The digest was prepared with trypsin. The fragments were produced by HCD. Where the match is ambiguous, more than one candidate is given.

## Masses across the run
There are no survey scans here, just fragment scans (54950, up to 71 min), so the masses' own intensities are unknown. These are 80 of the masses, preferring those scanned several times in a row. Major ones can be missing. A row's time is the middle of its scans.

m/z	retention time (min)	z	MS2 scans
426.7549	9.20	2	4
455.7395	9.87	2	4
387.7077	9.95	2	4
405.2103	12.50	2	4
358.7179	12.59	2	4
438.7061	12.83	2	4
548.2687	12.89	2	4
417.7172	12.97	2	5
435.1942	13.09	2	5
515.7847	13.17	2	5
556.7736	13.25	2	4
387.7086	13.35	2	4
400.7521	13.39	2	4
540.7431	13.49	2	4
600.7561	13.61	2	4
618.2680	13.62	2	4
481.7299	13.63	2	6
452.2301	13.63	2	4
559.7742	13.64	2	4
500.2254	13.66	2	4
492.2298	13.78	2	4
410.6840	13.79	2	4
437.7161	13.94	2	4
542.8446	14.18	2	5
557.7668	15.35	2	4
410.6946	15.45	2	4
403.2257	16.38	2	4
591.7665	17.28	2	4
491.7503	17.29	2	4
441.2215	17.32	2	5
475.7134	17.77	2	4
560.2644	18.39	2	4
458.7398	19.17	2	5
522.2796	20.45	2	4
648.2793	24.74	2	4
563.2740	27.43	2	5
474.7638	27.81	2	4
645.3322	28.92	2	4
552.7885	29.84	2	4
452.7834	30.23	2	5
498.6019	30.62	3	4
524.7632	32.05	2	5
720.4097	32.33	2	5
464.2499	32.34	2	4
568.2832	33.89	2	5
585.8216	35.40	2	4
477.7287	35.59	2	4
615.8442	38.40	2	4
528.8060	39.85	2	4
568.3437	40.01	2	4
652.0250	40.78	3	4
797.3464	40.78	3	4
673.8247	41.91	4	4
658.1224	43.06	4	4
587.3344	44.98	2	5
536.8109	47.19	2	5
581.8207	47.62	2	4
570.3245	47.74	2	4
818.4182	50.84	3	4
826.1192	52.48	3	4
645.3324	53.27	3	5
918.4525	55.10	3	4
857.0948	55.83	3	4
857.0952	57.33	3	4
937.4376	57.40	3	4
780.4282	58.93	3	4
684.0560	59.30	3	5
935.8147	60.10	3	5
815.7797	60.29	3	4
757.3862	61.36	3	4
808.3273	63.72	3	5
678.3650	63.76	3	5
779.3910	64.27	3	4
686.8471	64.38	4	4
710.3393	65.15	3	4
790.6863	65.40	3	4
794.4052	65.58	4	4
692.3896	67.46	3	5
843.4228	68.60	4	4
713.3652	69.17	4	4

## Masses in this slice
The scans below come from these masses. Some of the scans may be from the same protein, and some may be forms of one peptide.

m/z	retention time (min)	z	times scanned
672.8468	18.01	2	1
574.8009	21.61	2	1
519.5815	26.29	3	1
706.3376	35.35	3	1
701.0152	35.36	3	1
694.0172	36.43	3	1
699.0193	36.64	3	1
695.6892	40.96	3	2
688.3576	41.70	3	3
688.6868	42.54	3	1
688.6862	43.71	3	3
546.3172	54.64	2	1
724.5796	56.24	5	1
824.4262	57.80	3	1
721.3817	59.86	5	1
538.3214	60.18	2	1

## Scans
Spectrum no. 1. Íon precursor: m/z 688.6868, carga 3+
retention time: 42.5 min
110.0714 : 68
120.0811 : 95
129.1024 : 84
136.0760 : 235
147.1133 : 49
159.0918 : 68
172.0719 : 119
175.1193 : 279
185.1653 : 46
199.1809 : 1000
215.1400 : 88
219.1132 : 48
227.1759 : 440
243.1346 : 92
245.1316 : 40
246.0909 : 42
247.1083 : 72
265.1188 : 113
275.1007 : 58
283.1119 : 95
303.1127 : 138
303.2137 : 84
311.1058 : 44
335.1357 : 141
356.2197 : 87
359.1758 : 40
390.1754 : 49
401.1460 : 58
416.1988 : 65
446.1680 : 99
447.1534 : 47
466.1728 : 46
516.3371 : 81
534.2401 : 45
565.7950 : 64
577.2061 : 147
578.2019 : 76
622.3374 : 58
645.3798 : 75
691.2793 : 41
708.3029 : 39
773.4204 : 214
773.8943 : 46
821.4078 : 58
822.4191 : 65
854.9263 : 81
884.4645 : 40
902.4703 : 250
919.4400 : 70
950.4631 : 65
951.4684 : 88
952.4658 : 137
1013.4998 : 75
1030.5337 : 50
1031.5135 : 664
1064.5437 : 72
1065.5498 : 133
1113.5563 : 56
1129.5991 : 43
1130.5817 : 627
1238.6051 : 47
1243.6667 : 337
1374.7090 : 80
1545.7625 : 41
Marked peaks:
y1 +R	175.1193
y2 +K	303.2137
y6	773.4204
y7 +E	902.4703
y8 +Q(+0.98)	1031.5135
y9 +V	1130.5817
y9²⁺	565.7950
y10 +L	1243.6667
y10²⁺	622.3374
y11 +M	1374.7090
y13 +GN	1545.7625
y14²⁺ +Y	854.9263
y15²⁺ +E	919.4400
b2 +LL	227.1759
b3 +E	356.2197
y7-H2O	884.4645
y8-H2O	1013.4998
y9-NH3	1113.5563
a2	199.1809
int. GN	172.0719
int. LE-CO	215.1400
int. LE	243.1346
int. ML	245.1316
int. NM	246.0909
int. GNM	303.1127
int. YGN	335.1357
int. NML	359.1758
int. GNML	416.1988
int. YGNM	466.1728
immonium Y	136.0760
Candidate peptides:
- LLEYGNMLVQ(+0.98)EQENVKR, confident

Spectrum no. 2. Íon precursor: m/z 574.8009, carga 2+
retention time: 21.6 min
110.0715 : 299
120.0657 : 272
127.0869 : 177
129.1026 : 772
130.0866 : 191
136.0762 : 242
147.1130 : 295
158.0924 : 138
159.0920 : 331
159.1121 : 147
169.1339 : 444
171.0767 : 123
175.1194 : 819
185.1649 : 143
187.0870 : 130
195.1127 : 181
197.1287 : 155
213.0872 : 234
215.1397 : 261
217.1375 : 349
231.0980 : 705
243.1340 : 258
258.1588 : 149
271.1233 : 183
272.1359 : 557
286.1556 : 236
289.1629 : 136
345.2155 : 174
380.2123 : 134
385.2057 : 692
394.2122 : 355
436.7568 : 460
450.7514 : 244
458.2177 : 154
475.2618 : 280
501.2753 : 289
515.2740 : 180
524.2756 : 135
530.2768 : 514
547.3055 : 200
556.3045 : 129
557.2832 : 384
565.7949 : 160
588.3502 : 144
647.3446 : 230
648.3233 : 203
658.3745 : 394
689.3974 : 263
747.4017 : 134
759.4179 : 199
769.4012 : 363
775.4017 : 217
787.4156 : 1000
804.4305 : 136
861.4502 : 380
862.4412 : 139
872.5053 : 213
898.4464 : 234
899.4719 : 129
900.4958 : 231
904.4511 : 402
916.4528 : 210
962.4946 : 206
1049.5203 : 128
Marked peaks:
y1 +R	175.1194
y2 +N	289.1629
y4 +SV	475.2618
y5 +I	588.3502
y6 +T	689.3974
y7 +D	804.4305
y8 +G	861.4502
y9 +T	962.4946
y10 +S	1049.5203
y1-NH3	158.0924
y2-NH3	272.1359
a2	159.1121
p-H2O²⁺	565.7949
Candidate peptides:
- VSTGDTISVNR, confident

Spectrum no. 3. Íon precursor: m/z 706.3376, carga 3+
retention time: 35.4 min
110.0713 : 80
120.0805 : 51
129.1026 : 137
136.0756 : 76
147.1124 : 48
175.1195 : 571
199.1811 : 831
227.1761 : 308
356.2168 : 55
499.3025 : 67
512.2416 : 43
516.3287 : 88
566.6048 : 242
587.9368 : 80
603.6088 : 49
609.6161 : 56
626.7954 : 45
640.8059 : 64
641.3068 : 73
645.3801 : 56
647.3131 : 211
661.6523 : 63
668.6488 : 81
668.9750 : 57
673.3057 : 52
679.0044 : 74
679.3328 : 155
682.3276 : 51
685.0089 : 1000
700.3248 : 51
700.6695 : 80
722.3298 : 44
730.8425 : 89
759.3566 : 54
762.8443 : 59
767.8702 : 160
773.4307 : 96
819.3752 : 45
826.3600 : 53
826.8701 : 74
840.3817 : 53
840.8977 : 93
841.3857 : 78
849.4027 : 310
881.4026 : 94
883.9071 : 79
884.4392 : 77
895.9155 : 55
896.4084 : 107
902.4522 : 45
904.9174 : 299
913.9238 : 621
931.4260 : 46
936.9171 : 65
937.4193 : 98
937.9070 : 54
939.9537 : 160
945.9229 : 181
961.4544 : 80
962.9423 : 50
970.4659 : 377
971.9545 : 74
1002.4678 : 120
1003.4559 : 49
Relative to scan 1, this peptide measures about 52.95 Da heavier. The peaks in common include that scan's b2, b3, y1 and y6. Shifted by that mass, divided by the ion's charge: that scan's y14²⁺ to 881.4026, y15²⁺ to 945.9229.
Marked peaks:
y1 +R	175.1195
y4 +NVK	516.3287
y6 +QE	773.4307
y14²⁺	881.4026
y14³⁺	587.9368
y15²⁺ +E	945.9229
y16²⁺ +L	1002.4678
y16³⁺	668.6488
b2 +LL	227.1761
b3 +E	356.2168
b16²⁺	971.9545
y4-NH3	499.3025
y12-NH3²⁺	762.8443
y14-CH4SO²⁺	849.4027
y15-CH4SO²⁺	913.9238
y15-H2O²⁺	936.9171
y15-NH3²⁺	937.4193
y16-CH4SO²⁺	970.4659
b7-H2O	819.3752
b16-H2O²⁺	962.9423
a2	199.1811
p-CH4SO³⁺	685.0089
p-NH3³⁺	700.6695
immonium Y	136.0756
Candidate peptides:
- LLEYGNM(+15.99)LVQEQENVKR + a calcium ion in place of two protons (+37.947 Da) (site open), probable

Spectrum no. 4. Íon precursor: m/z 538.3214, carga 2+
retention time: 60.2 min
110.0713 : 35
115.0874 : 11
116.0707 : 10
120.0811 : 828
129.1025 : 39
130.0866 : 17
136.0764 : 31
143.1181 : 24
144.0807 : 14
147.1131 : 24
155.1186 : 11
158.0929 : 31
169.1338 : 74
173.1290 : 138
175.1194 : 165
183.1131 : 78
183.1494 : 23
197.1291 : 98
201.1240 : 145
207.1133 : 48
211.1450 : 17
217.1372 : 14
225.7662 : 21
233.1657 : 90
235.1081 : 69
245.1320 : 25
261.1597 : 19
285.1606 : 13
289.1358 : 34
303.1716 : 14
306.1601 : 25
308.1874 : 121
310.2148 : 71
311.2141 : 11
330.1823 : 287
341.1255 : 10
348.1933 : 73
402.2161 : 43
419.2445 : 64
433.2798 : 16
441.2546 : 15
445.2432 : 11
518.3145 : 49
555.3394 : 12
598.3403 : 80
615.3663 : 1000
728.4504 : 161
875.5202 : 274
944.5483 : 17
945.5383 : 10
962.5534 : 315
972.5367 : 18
Marked peaks:
y1 +R	175.1194
y2 +M	306.1601
y3 +L	419.2445
y4 +V	518.3145
y5 +P	615.3663
y5²⁺	308.1874
y6 +L	728.4504
y7 +F	875.5202
y8 +S	962.5534
b2 +IS	201.1240
b3 +F	348.1933
y1-NH3	158.0929
y2-NH3	289.1358
y3-NH3	402.2161
y5-NH3	598.3403
y8-H2O	944.5483
b2-H2O	183.1131
b3-H2O	330.1823
a2	173.1290
int. PV-CO	169.1338
int. LP-CO	183.1494
int. PV	197.1291
int. SF-CO	207.1133
int. LP	211.1450
int. LM-CO	217.1372
int. FL-CO	233.1657
int. SF	235.1081
int. LM	245.1320
int. FL	261.1597
int. LPV	310.2148
int. PVLM	441.2546
int. SFLP	445.2432
immonium F	120.0811
Candidate peptides:
- ISFLPVLMR, confident

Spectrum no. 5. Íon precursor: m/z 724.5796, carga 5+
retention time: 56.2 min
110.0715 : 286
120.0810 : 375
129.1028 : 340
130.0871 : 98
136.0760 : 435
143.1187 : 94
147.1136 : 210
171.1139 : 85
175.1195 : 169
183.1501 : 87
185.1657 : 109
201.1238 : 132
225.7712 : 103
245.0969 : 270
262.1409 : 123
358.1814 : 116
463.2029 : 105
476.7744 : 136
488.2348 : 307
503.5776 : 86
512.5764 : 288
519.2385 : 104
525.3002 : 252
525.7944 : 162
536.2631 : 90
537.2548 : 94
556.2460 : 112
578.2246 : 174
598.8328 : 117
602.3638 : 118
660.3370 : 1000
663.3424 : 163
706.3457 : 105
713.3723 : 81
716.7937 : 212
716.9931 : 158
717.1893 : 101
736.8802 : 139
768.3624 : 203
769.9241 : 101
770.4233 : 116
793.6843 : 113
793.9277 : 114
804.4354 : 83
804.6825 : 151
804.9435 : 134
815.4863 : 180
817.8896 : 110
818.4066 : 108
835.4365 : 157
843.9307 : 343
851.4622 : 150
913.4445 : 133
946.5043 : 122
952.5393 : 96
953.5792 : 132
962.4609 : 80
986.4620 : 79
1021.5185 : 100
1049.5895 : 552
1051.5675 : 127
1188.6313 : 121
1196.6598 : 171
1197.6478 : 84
Marked peaks:
y1 +R	175.1195
y6	602.3638
y8 +NV	815.4863
y9 +H	952.5393
y9²⁺	476.7744
y10 +P	1049.5895
y10²⁺	525.3002
y11 +F	1196.6598
y11²⁺	598.8328
y15²⁺	769.9241
y16²⁺ +Y	851.4622
b2 +LG	171.1139
b7	804.4354
b16-H2O²⁺	843.9307
a2	143.1187
int. IPM(+15.99)	358.1814
immonium H	110.0715
immonium F	120.0810
immonium Y	136.0760
y15²⁺ 13C	770.4233
Candidate peptides:
- LGIPM(+15.99)IYGIDAVHGHNNVYGATIFPHNVGLGVTR, probable
Looks chimeric with: VREFTLAEIEHFVDPEDK (3+), giving y1 147.1136, y2 262.1409, y4 488.2348, b8 946.5043, y8 986.4620, b10 1188.6313

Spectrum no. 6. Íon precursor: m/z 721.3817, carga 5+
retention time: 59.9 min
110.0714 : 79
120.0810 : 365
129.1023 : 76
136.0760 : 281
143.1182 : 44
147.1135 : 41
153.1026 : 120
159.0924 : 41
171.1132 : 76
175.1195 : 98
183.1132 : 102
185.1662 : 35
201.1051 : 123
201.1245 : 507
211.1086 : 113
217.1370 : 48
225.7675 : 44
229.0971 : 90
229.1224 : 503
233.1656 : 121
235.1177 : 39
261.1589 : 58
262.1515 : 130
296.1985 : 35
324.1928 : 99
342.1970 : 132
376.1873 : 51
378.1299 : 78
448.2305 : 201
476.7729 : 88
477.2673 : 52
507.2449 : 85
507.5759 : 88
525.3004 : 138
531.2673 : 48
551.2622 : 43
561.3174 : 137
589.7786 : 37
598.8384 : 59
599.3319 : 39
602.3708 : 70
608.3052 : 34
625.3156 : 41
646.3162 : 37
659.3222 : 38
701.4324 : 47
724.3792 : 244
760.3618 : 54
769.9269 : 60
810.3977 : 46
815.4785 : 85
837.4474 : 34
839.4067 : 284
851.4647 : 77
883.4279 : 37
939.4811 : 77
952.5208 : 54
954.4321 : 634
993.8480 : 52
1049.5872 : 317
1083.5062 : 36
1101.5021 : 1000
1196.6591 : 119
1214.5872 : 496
Against scan 5, the neutral mass is about 15.99 Da lighter. Shared peaks include that scan's y9, y9²⁺, y10, y10²⁺, y11, y11²⁺, y15²⁺ and y16²⁺.
Marked peaks:
y1 +R	175.1195
y6	602.3708
y7 +V	701.4324
y8 +N	815.4785
y9 +H	952.5208
y9²⁺	476.7729
y10 +P	1049.5872
y10²⁺	525.3004
y11 +F	1196.6591
y11²⁺	598.8384
y15²⁺	769.9269
y16²⁺ +Y	851.4647
b2 +LG	171.1132
b2-H2O	153.1026
a2	143.1182
immonium H	110.0714
immonium F	120.0810
immonium Y	136.0760
Candidate peptides:
- LGIPMIYGIDAVHGHNNVYGATIFPHNVGLGVTR, probable
Looks chimeric with: EVIFDDYLWSR (2+), giving y2 262.1515, y3 448.2305, y4 561.3174, y5 724.3792, y6 839.4067, y7 954.4321, y8 1101.5021, y9 1214.5872

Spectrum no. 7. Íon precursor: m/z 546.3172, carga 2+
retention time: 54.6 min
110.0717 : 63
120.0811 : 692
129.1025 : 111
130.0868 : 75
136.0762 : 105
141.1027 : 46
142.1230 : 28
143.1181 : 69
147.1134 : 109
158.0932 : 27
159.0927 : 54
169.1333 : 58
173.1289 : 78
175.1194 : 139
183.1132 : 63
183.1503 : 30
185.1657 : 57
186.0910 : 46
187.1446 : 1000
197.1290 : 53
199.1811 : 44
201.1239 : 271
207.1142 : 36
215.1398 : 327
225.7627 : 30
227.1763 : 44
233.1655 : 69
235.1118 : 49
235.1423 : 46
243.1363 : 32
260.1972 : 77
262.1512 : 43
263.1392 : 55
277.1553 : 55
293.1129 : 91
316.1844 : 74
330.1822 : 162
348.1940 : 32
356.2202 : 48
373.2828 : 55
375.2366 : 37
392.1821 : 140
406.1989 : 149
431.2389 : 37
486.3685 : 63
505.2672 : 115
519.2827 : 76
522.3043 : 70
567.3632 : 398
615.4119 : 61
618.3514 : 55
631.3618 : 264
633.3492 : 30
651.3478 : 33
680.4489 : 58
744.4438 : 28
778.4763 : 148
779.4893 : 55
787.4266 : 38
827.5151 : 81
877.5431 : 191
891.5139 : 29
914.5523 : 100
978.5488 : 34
Relative to scan 4, the neutral mass is about 15.99 Da heavier. Recurring here: scan 4's b2, b3 and y1. Moved by the same mass, divided by the ion's charge: scan 4's y5 to 631.3618, y5²⁺ to 316.1844, y6 to 744.4438, y7 to 891.5139, y8 to 978.5488.
Marked peaks:
y1 +R	175.1194
y5	631.3618
y5²⁺	316.1844
y6 +L	744.4438
y7 +F	891.5139
y8 +S	978.5488
b2 +IS	201.1239
b3 +F	348.1940
y1-NH3	158.0932
y5-CH4SO	567.3632
y6-CH4SO	680.4489
y7-CH4SO	827.5151
y8-CH4SO	914.5523
b2-H2O	183.1132
b3-H2O	330.1822
a2	173.1289
immonium F	120.0811
Candidate peptides:
- ISFLPVLM(+15.99)R, confident

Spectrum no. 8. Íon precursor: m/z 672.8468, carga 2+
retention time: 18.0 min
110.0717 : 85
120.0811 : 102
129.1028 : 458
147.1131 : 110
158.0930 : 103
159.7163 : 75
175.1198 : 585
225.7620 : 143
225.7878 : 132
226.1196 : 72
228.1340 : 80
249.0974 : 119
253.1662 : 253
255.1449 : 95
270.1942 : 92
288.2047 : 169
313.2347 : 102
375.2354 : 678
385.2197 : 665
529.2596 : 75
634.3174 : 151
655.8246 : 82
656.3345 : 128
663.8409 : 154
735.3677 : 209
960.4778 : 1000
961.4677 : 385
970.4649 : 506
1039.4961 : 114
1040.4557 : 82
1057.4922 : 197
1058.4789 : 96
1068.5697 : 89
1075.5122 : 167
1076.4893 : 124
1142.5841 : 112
Marked peaks:
y1 +R	175.1198
y2 +I	288.2047
y3 +S	375.2354
y6 +SGD	634.3174
y7 +T	735.3677
y9 +PQ	960.4778
y10 +D	1075.5122
b2 +LR	270.1942
b3 +D	385.2197
b9	970.4649
b10 +S	1057.4922
y1-NH3	158.0930
y10-NH3	1058.4789
b2-NH3	253.1662
b10-H2O	1039.4961
p-H2O²⁺	663.8409
int. PQ	226.1196
Candidate peptides:
- LRDPQTSGDSIR, confident

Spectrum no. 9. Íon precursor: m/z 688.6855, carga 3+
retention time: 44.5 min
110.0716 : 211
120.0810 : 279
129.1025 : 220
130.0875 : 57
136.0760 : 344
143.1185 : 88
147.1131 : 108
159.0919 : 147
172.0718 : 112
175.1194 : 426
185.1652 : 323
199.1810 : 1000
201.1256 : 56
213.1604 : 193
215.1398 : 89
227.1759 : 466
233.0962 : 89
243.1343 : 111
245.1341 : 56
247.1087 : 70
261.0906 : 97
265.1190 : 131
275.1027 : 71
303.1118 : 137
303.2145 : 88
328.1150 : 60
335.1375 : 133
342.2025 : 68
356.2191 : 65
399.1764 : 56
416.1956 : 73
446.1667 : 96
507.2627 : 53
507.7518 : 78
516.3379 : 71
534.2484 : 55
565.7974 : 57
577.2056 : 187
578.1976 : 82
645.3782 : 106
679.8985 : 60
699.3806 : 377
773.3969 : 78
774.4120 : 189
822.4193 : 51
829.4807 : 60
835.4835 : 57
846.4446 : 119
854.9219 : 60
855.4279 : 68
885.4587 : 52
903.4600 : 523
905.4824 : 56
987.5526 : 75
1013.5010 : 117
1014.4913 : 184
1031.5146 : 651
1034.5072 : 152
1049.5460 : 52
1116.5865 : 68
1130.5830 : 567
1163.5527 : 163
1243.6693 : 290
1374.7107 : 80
The same precursor as scan 1, but 2 min later. A modification may sit on another residue here, which would move the fragments between the two sites. Recurring here: that scan's y1, y2, y8, y9, y9²⁺, y10, y11 and y14²⁺.
Marked peaks:
y1 +R	175.1194
y2 +K	303.2145
y6	774.4120
y7 +E	903.4600
y8 +Q	1031.5146
y9 +V	1130.5830
y9²⁺	565.7974
y10 +L	1243.6693
y11 +M	1374.7107
y13²⁺ +GN	773.3969
y14²⁺ +Y	854.9219
b2 +LL	227.1759
b3 +E	356.2191
y8-H2O	1013.5010
y8-NH3	1014.4913
y8-NH3²⁺	507.7518
a2	199.1810
int. GN	172.0718
int. LV-CO	185.1652
int. LV	213.1604
int. LE-CO	215.1398
int. LE	243.1343
int. ML	245.1341
int. GNM	303.1118
int. YGN	335.1375
int. GNML	416.1956
immonium Y	136.0760
y14²⁺ 13C	855.4279
Candidate peptides:
- LLEYGNMLVQEQ(+0.98)ENVKR, probable
- LLEYGNMLVQEQEN(+0.98)VKR, unlikely

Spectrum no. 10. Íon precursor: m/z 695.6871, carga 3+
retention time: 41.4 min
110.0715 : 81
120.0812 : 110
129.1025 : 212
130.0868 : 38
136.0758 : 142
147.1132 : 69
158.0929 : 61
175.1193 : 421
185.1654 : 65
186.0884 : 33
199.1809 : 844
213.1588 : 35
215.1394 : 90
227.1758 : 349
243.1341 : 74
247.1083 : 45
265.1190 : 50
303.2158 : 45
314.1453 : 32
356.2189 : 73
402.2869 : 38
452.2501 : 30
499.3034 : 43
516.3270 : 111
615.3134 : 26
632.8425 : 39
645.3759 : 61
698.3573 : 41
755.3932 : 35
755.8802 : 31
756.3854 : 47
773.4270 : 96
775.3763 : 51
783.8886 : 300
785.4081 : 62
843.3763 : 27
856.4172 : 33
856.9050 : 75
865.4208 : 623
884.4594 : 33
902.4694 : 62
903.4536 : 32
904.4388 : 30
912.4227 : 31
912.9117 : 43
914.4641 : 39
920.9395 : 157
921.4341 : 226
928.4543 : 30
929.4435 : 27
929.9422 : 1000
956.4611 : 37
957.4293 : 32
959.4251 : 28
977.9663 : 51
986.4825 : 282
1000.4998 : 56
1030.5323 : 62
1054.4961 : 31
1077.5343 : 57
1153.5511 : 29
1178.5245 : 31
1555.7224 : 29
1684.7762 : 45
Marked peaks: none made
Candidate peptides: no reliable match

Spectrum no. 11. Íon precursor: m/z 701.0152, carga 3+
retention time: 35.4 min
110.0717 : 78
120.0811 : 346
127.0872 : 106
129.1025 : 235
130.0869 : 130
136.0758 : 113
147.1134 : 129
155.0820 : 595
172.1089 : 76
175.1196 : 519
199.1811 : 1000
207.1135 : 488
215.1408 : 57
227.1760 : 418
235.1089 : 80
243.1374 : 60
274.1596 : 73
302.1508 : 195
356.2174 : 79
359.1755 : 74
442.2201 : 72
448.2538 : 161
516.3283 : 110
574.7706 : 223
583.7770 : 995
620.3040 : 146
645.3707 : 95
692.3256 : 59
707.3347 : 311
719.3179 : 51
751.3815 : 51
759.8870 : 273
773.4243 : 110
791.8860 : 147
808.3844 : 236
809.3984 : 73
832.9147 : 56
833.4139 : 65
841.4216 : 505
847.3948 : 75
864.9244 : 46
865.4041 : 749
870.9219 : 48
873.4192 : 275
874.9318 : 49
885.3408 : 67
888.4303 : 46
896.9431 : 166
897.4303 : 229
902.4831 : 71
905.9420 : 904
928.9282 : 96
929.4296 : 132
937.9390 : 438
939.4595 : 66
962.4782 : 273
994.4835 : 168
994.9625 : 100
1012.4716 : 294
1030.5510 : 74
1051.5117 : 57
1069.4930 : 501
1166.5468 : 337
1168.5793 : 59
Compared with scan 3, the neutral mass is about 15.97 Da lighter. The peaks in common include scan 3's b2, b3, y1, y4 and y6. Shifted by that mass, divided by the ion's charge: that scan's y14²⁺ to 873.4192, y15²⁺ to 937.9390, y16²⁺ to 994.4835.
Marked peaks:
y1 +R	175.1196
y4 +NVK	516.3283
y5 +E	645.3707
y6 +Q	773.4243
y13²⁺	791.8860
y14²⁺ +Y	873.4192
y15²⁺ +E	937.9390
y16²⁺ +L	994.4835
b2 +LL	227.1760
b3 +E	356.2174
y13-CH4SO²⁺	759.8870
y14-CH4SO²⁺	841.4216
y15-CH4SO²⁺	905.9420
y15-H2O²⁺	928.9282
y15-NH3²⁺	929.4296
y16-CH4SO²⁺	962.4782
a2	199.1811
immonium Y	136.0758
Candidate peptides:
- LLEYGNM(+15.99)LVQEQENVKR plus a sodium ion in place of a proton (+21.982 Da), site not determined, probable

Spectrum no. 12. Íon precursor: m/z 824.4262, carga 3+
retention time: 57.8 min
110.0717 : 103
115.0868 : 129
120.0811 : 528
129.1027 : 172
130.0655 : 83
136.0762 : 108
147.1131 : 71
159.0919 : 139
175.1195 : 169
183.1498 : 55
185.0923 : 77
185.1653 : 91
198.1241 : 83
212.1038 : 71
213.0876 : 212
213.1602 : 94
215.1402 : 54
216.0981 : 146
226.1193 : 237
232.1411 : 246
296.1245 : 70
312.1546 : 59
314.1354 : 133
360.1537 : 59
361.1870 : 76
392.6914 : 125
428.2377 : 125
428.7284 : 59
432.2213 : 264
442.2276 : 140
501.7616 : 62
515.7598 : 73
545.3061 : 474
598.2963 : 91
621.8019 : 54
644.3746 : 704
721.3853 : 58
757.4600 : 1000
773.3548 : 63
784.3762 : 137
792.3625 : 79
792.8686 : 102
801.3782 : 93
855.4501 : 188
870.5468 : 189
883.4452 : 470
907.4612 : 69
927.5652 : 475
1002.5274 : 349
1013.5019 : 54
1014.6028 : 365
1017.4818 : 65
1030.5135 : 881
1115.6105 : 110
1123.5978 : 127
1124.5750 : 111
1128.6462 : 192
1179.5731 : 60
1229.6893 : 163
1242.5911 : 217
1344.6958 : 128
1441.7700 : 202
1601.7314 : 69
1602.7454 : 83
Marked peaks:
y1 +R	175.1195
y2 +G	232.1411
y3 +E	361.1870
y4 +A	432.2213
y5 +L	545.3061
y6 +V	644.3746
y7 +I	757.4600
y8 +I	870.5468
y9 +G	927.5652
y10 +S	1014.6028
y11 +N	1128.6462
y12 +T	1229.6893
y14 +PD	1441.7700
y14²⁺	721.3853
b2 +PQ	226.1193
b5 +TDR	598.2963
b6 +W	784.3762
b6²⁺	392.6914
b7 +V	883.4452
b7²⁺	442.2276
b8 +F	1030.5135
b8²⁺	515.7598
b10 +PD	1242.5911
b10²⁺	621.8019
b14	1601.7314
b14²⁺	801.3782
b14-H2O²⁺	792.3625
a2	198.1241
a7	855.4501
int. PD-CO	185.0923
int. IV-CO	185.1653
int. PD	213.0876
int. IV	213.1602
int. TN	216.0981
int. PDT-H2O	296.1245
int. PDT	314.1354
int. FPD	360.1537
immonium F	120.0811
immonium W	159.0919
b14-H2O²⁺ 13C	792.8686
b14 13C	1602.7454
Candidate peptides:
- PQTDRWVFPDTNSGIIVLAEGR, confident

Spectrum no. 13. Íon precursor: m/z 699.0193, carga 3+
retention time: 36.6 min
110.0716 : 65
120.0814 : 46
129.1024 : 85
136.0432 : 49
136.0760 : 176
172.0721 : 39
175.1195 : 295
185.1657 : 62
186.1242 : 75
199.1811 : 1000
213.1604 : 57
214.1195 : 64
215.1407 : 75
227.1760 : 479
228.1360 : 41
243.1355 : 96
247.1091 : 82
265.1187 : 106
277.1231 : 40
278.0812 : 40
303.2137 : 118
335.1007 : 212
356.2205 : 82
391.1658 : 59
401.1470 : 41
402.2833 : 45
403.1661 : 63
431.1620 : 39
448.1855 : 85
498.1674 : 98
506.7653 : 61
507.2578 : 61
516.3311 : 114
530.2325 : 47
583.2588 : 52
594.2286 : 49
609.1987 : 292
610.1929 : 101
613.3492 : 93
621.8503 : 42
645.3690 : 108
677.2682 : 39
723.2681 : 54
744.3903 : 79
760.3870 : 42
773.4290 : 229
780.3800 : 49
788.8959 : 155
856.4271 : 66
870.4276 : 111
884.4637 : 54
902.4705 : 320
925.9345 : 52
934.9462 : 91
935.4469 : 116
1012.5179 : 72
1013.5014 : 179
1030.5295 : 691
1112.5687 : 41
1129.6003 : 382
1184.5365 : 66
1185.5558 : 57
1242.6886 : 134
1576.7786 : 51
Against scan 1, this peptide measures about 31.00 Da heavier. Recurring here: that scan's b2, b3, y1, y2, y6 and y7. Moved by the same mass, divided by the ion's charge: scan 1's y13 to 1576.7786, y14²⁺ to 870.4276, y15²⁺ to 934.9462.
Marked peaks:
y1 +R	175.1195
y2 +K	303.2137
y3 +V	402.2833
y4 +N	516.3311
y5 +E	645.3690
y6 +Q	773.4290
y7 +E	902.4705
y8 +Q	1030.5295
y9 +V	1129.6003
y10 +L	1242.6886
y10²⁺	621.8503
y12²⁺ +NM(+31.99)	760.3870
y13 +G	1576.7786
y13²⁺	788.8959
y14²⁺ +Y	870.4276
y15²⁺ +E	934.9462
b2 +LL	227.1760
b3 +E	356.2205
y7-H2O	884.4637
y8-H2O	1012.5179
y8-NH3	1013.5014
y8-H2O²⁺	506.7653
y8-NH3²⁺	507.2578
y9-NH3	1112.5687
y13-NH3²⁺	780.3800
y15-H2O²⁺	925.9345
a2	199.1811
int. GN	172.0721
int. LV-CO	185.1657
int. NV-CO	186.1242
int. LV	213.1604
int. NV	214.1195
int. LE-CO	215.1407
int. VQ	228.1360
int. LE	243.1355
int. M(+31.99)L	277.1231
int. NM(+31.99)	278.0812
int. GNM(+31.99)	335.1007
int. NM(+31.99)L	391.1658
int. GNM(+31.99)L	448.1855
int. YGNM(+31.99)	498.1674
immonium Y	136.0760
y15²⁺ 13C	935.4469
Candidate peptides:
- LLEYGNM(+31.99)LVQEQENVKR, likely

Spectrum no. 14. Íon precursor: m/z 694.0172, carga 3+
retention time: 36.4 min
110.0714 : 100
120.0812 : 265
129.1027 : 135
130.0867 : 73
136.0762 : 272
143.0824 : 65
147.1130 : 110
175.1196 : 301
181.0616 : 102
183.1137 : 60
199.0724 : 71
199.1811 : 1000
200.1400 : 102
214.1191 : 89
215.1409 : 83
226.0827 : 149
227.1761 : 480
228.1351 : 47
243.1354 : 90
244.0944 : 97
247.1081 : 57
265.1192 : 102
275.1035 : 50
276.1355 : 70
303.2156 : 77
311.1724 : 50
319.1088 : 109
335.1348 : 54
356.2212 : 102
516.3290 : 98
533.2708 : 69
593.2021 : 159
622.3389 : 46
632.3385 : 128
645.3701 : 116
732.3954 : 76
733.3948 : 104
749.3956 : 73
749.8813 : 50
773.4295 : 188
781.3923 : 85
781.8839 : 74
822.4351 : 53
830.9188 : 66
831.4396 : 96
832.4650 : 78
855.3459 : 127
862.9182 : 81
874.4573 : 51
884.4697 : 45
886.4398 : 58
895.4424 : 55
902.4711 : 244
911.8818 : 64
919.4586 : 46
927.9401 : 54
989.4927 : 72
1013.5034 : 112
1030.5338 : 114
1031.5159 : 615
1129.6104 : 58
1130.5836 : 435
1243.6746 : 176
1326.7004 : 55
Against scan 1, the neutral mass is about 15.99 Da heavier. The peaks in common include scan 1's y1, y2, y6, y7, y8, y9, y10 and y10²⁺. Shifted by that mass, divided by the ion's charge: that scan's y14²⁺ to 862.9182.
Marked peaks:
y1 +R	175.1196
y2 +K	303.2156
y4 +NV	516.3290
y5 +E	645.3701
y6 +Q	773.4295
y7 +E	902.4711
y8 +Q(+0.98)	1031.5159
y9 +V	1130.5836
y10 +L	1243.6746
y10²⁺	622.3389
y13²⁺ +GNM(+15.99)	781.3923
y14²⁺ +Y	862.9182
b2 +LL	227.1761
b3 +E	356.2212
y7-H2O	884.4697
y8-H2O	1013.5034
y11-CH4SO	1326.7004
y14-CH4SO²⁺	830.9188
a2	199.1811
int. NV	214.1191
int. LE-CO	215.1409
int. EN-H2O	226.0827
int. LE	243.1354
int. EN	244.0944
int. GNM(+15.99)	319.1088
int. YGN	335.1348
immonium Y	136.0762
Candidate peptides:
- LLEYGNM(+15.99)LVQ(+0.98)EQENVKR, confident

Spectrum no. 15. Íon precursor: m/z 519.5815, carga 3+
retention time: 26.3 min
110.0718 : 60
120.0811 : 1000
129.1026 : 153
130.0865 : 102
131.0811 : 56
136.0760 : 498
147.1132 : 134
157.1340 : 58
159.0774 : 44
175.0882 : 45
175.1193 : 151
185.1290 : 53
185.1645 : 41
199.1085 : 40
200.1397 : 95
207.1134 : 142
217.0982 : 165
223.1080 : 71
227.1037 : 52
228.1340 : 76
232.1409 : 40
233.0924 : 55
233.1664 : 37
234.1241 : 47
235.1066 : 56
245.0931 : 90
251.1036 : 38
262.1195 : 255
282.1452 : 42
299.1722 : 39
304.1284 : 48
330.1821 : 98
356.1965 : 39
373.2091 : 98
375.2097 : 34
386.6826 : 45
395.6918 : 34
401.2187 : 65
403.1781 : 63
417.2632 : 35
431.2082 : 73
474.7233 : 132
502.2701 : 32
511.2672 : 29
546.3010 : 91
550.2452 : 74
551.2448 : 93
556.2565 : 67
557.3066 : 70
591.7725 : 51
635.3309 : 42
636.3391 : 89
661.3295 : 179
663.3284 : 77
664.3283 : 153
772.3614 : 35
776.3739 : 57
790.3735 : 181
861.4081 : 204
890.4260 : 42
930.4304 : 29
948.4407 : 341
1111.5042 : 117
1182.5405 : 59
Marked peaks:
y1 +R	175.1193
y4 +ENK	546.3010
y5 +D	661.3295
y6 +E	790.3735
y6²⁺	395.6918
y7 +A	861.4081
y7²⁺	431.2082
y8 +S	948.4407
y8²⁺	474.7233
y9 +Y	1111.5042
y9²⁺	556.2565
y10 +A	1182.5405
y10²⁺	591.7725
b2 +FN	262.1195
y6-H2O	772.3614
y6-H2O²⁺	386.6826
y8-H2O	930.4304
b2-NH3	245.0931
a2	234.1241
int. SA-CO	131.0811
int. LA-CO	157.1340
int. SA	159.0774
int. LA	185.1290
int. NL-CO	200.1397
int. AY-CO	207.1134
int. YS-CO	223.1080
int. NL	228.1340
int. YS-H2O	233.0924
int. AY	235.1066
int. YS	251.1036
int. NLA	299.1722
immonium F	120.0811
immonium Y	136.0760
Candidate peptides:
- FNLAYSAEDENKR, confident

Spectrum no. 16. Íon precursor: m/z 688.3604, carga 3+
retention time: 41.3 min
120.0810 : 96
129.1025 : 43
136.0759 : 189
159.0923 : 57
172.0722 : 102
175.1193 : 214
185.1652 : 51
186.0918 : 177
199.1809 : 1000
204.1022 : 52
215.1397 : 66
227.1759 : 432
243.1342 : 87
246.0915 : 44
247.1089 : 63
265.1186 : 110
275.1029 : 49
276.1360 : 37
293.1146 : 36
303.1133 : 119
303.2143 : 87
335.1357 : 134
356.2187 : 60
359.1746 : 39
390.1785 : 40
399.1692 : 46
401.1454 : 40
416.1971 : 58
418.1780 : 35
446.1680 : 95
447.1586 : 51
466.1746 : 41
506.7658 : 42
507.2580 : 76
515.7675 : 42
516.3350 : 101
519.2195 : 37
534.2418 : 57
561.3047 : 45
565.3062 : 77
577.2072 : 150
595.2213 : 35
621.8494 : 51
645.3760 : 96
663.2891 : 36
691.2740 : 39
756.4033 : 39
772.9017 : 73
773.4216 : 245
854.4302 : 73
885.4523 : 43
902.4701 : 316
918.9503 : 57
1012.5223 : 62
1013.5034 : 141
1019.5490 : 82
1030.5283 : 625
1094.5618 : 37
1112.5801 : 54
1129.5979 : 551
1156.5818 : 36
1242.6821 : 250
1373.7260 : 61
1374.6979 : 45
Relative to scan 9, this peptide measures about 0.98 Da lighter. Recurring here: that scan's b2, b3, y1 and y2. Moved by the same mass, divided by the ion's charge: scan 9's y6 to 773.4216, y7 to 902.4701, y8 to 1030.5283, y9 to 1129.5979, y9²⁺ to 565.3062.
Marked peaks:
y1 +R	175.1193
y2 +K	303.2143
y6	773.4216
y7 +E	902.4701
y8 +Q	1030.5283
y8²⁺	515.7675
y9 +V	1129.5979
y9²⁺	565.3062
y10 +L	1242.6821
y10²⁺	621.8494
y11 +M	1373.7260
y13²⁺ +GN	772.9017
y14²⁺ +Y	854.4302
y15²⁺ +E	918.9503
b2 +LL	227.1759
b3 +E	356.2187
y6-NH3	756.4033
y7-NH3	885.4523
y8-H2O	1012.5223
y8-NH3	1013.5034
y8-H2O²⁺	506.7658
y8-NH3²⁺	507.2580
y9-NH3	1112.5801
a2	199.1809
int. GN	172.0722
int. LE-CO	215.1397
int. LE	243.1342
int. NM	246.0915
int. EY-CO	265.1186
int. EY-H2O	275.1029
int. EY	293.1146
int. GNM	303.1133
int. YGN	335.1357
int. NML	359.1746
int. GNML	416.1971
int. YGNM	466.1746
immonium Y	136.0759
Candidate peptides:
- LLEYGNMLVQEQENVKR, confident

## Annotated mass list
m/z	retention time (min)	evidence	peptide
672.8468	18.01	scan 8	LRDPQTSGDSIR
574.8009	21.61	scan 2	VSTGDTISVNR
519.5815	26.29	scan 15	FNLAYSAEDENKR
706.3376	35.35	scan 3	LLEYGNM(+15.99)LVQEQENVKR plus a calcium ion in place of two protons (+37.947 Da), site not determined
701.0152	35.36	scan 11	LLEYGNM(+15.99)LVQEQENVKR plus a sodium ion in place of a proton (+21.982 Da), site not determined
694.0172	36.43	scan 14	LLEYGNM(+15.99)LVQ(+0.98)EQENVKR
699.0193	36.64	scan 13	LLEYGNM(+31.99)LVQEQENVKR (uncertain)
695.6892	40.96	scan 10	no label
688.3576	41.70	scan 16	LLEYGNMLVQEQENVKR
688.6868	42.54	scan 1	LLEYGNMLVQ(+0.98)EQENVKR
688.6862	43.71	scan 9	LLEYGNMLVQEQ(+0.98)ENVKR (site uncertain)
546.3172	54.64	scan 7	ISFLPVLM(+15.99)R
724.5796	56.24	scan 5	LGIPM(+15.99)IYGIDAVHGHNNVYGATIFPHNVGLGVTR
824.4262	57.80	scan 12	PQTDRWVFPDTNSGIIVLAEGR
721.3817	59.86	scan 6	LGIPMIYGIDAVHGHNNVYGATIFPHNVGLGVTR
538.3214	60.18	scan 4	ISFLPVLMR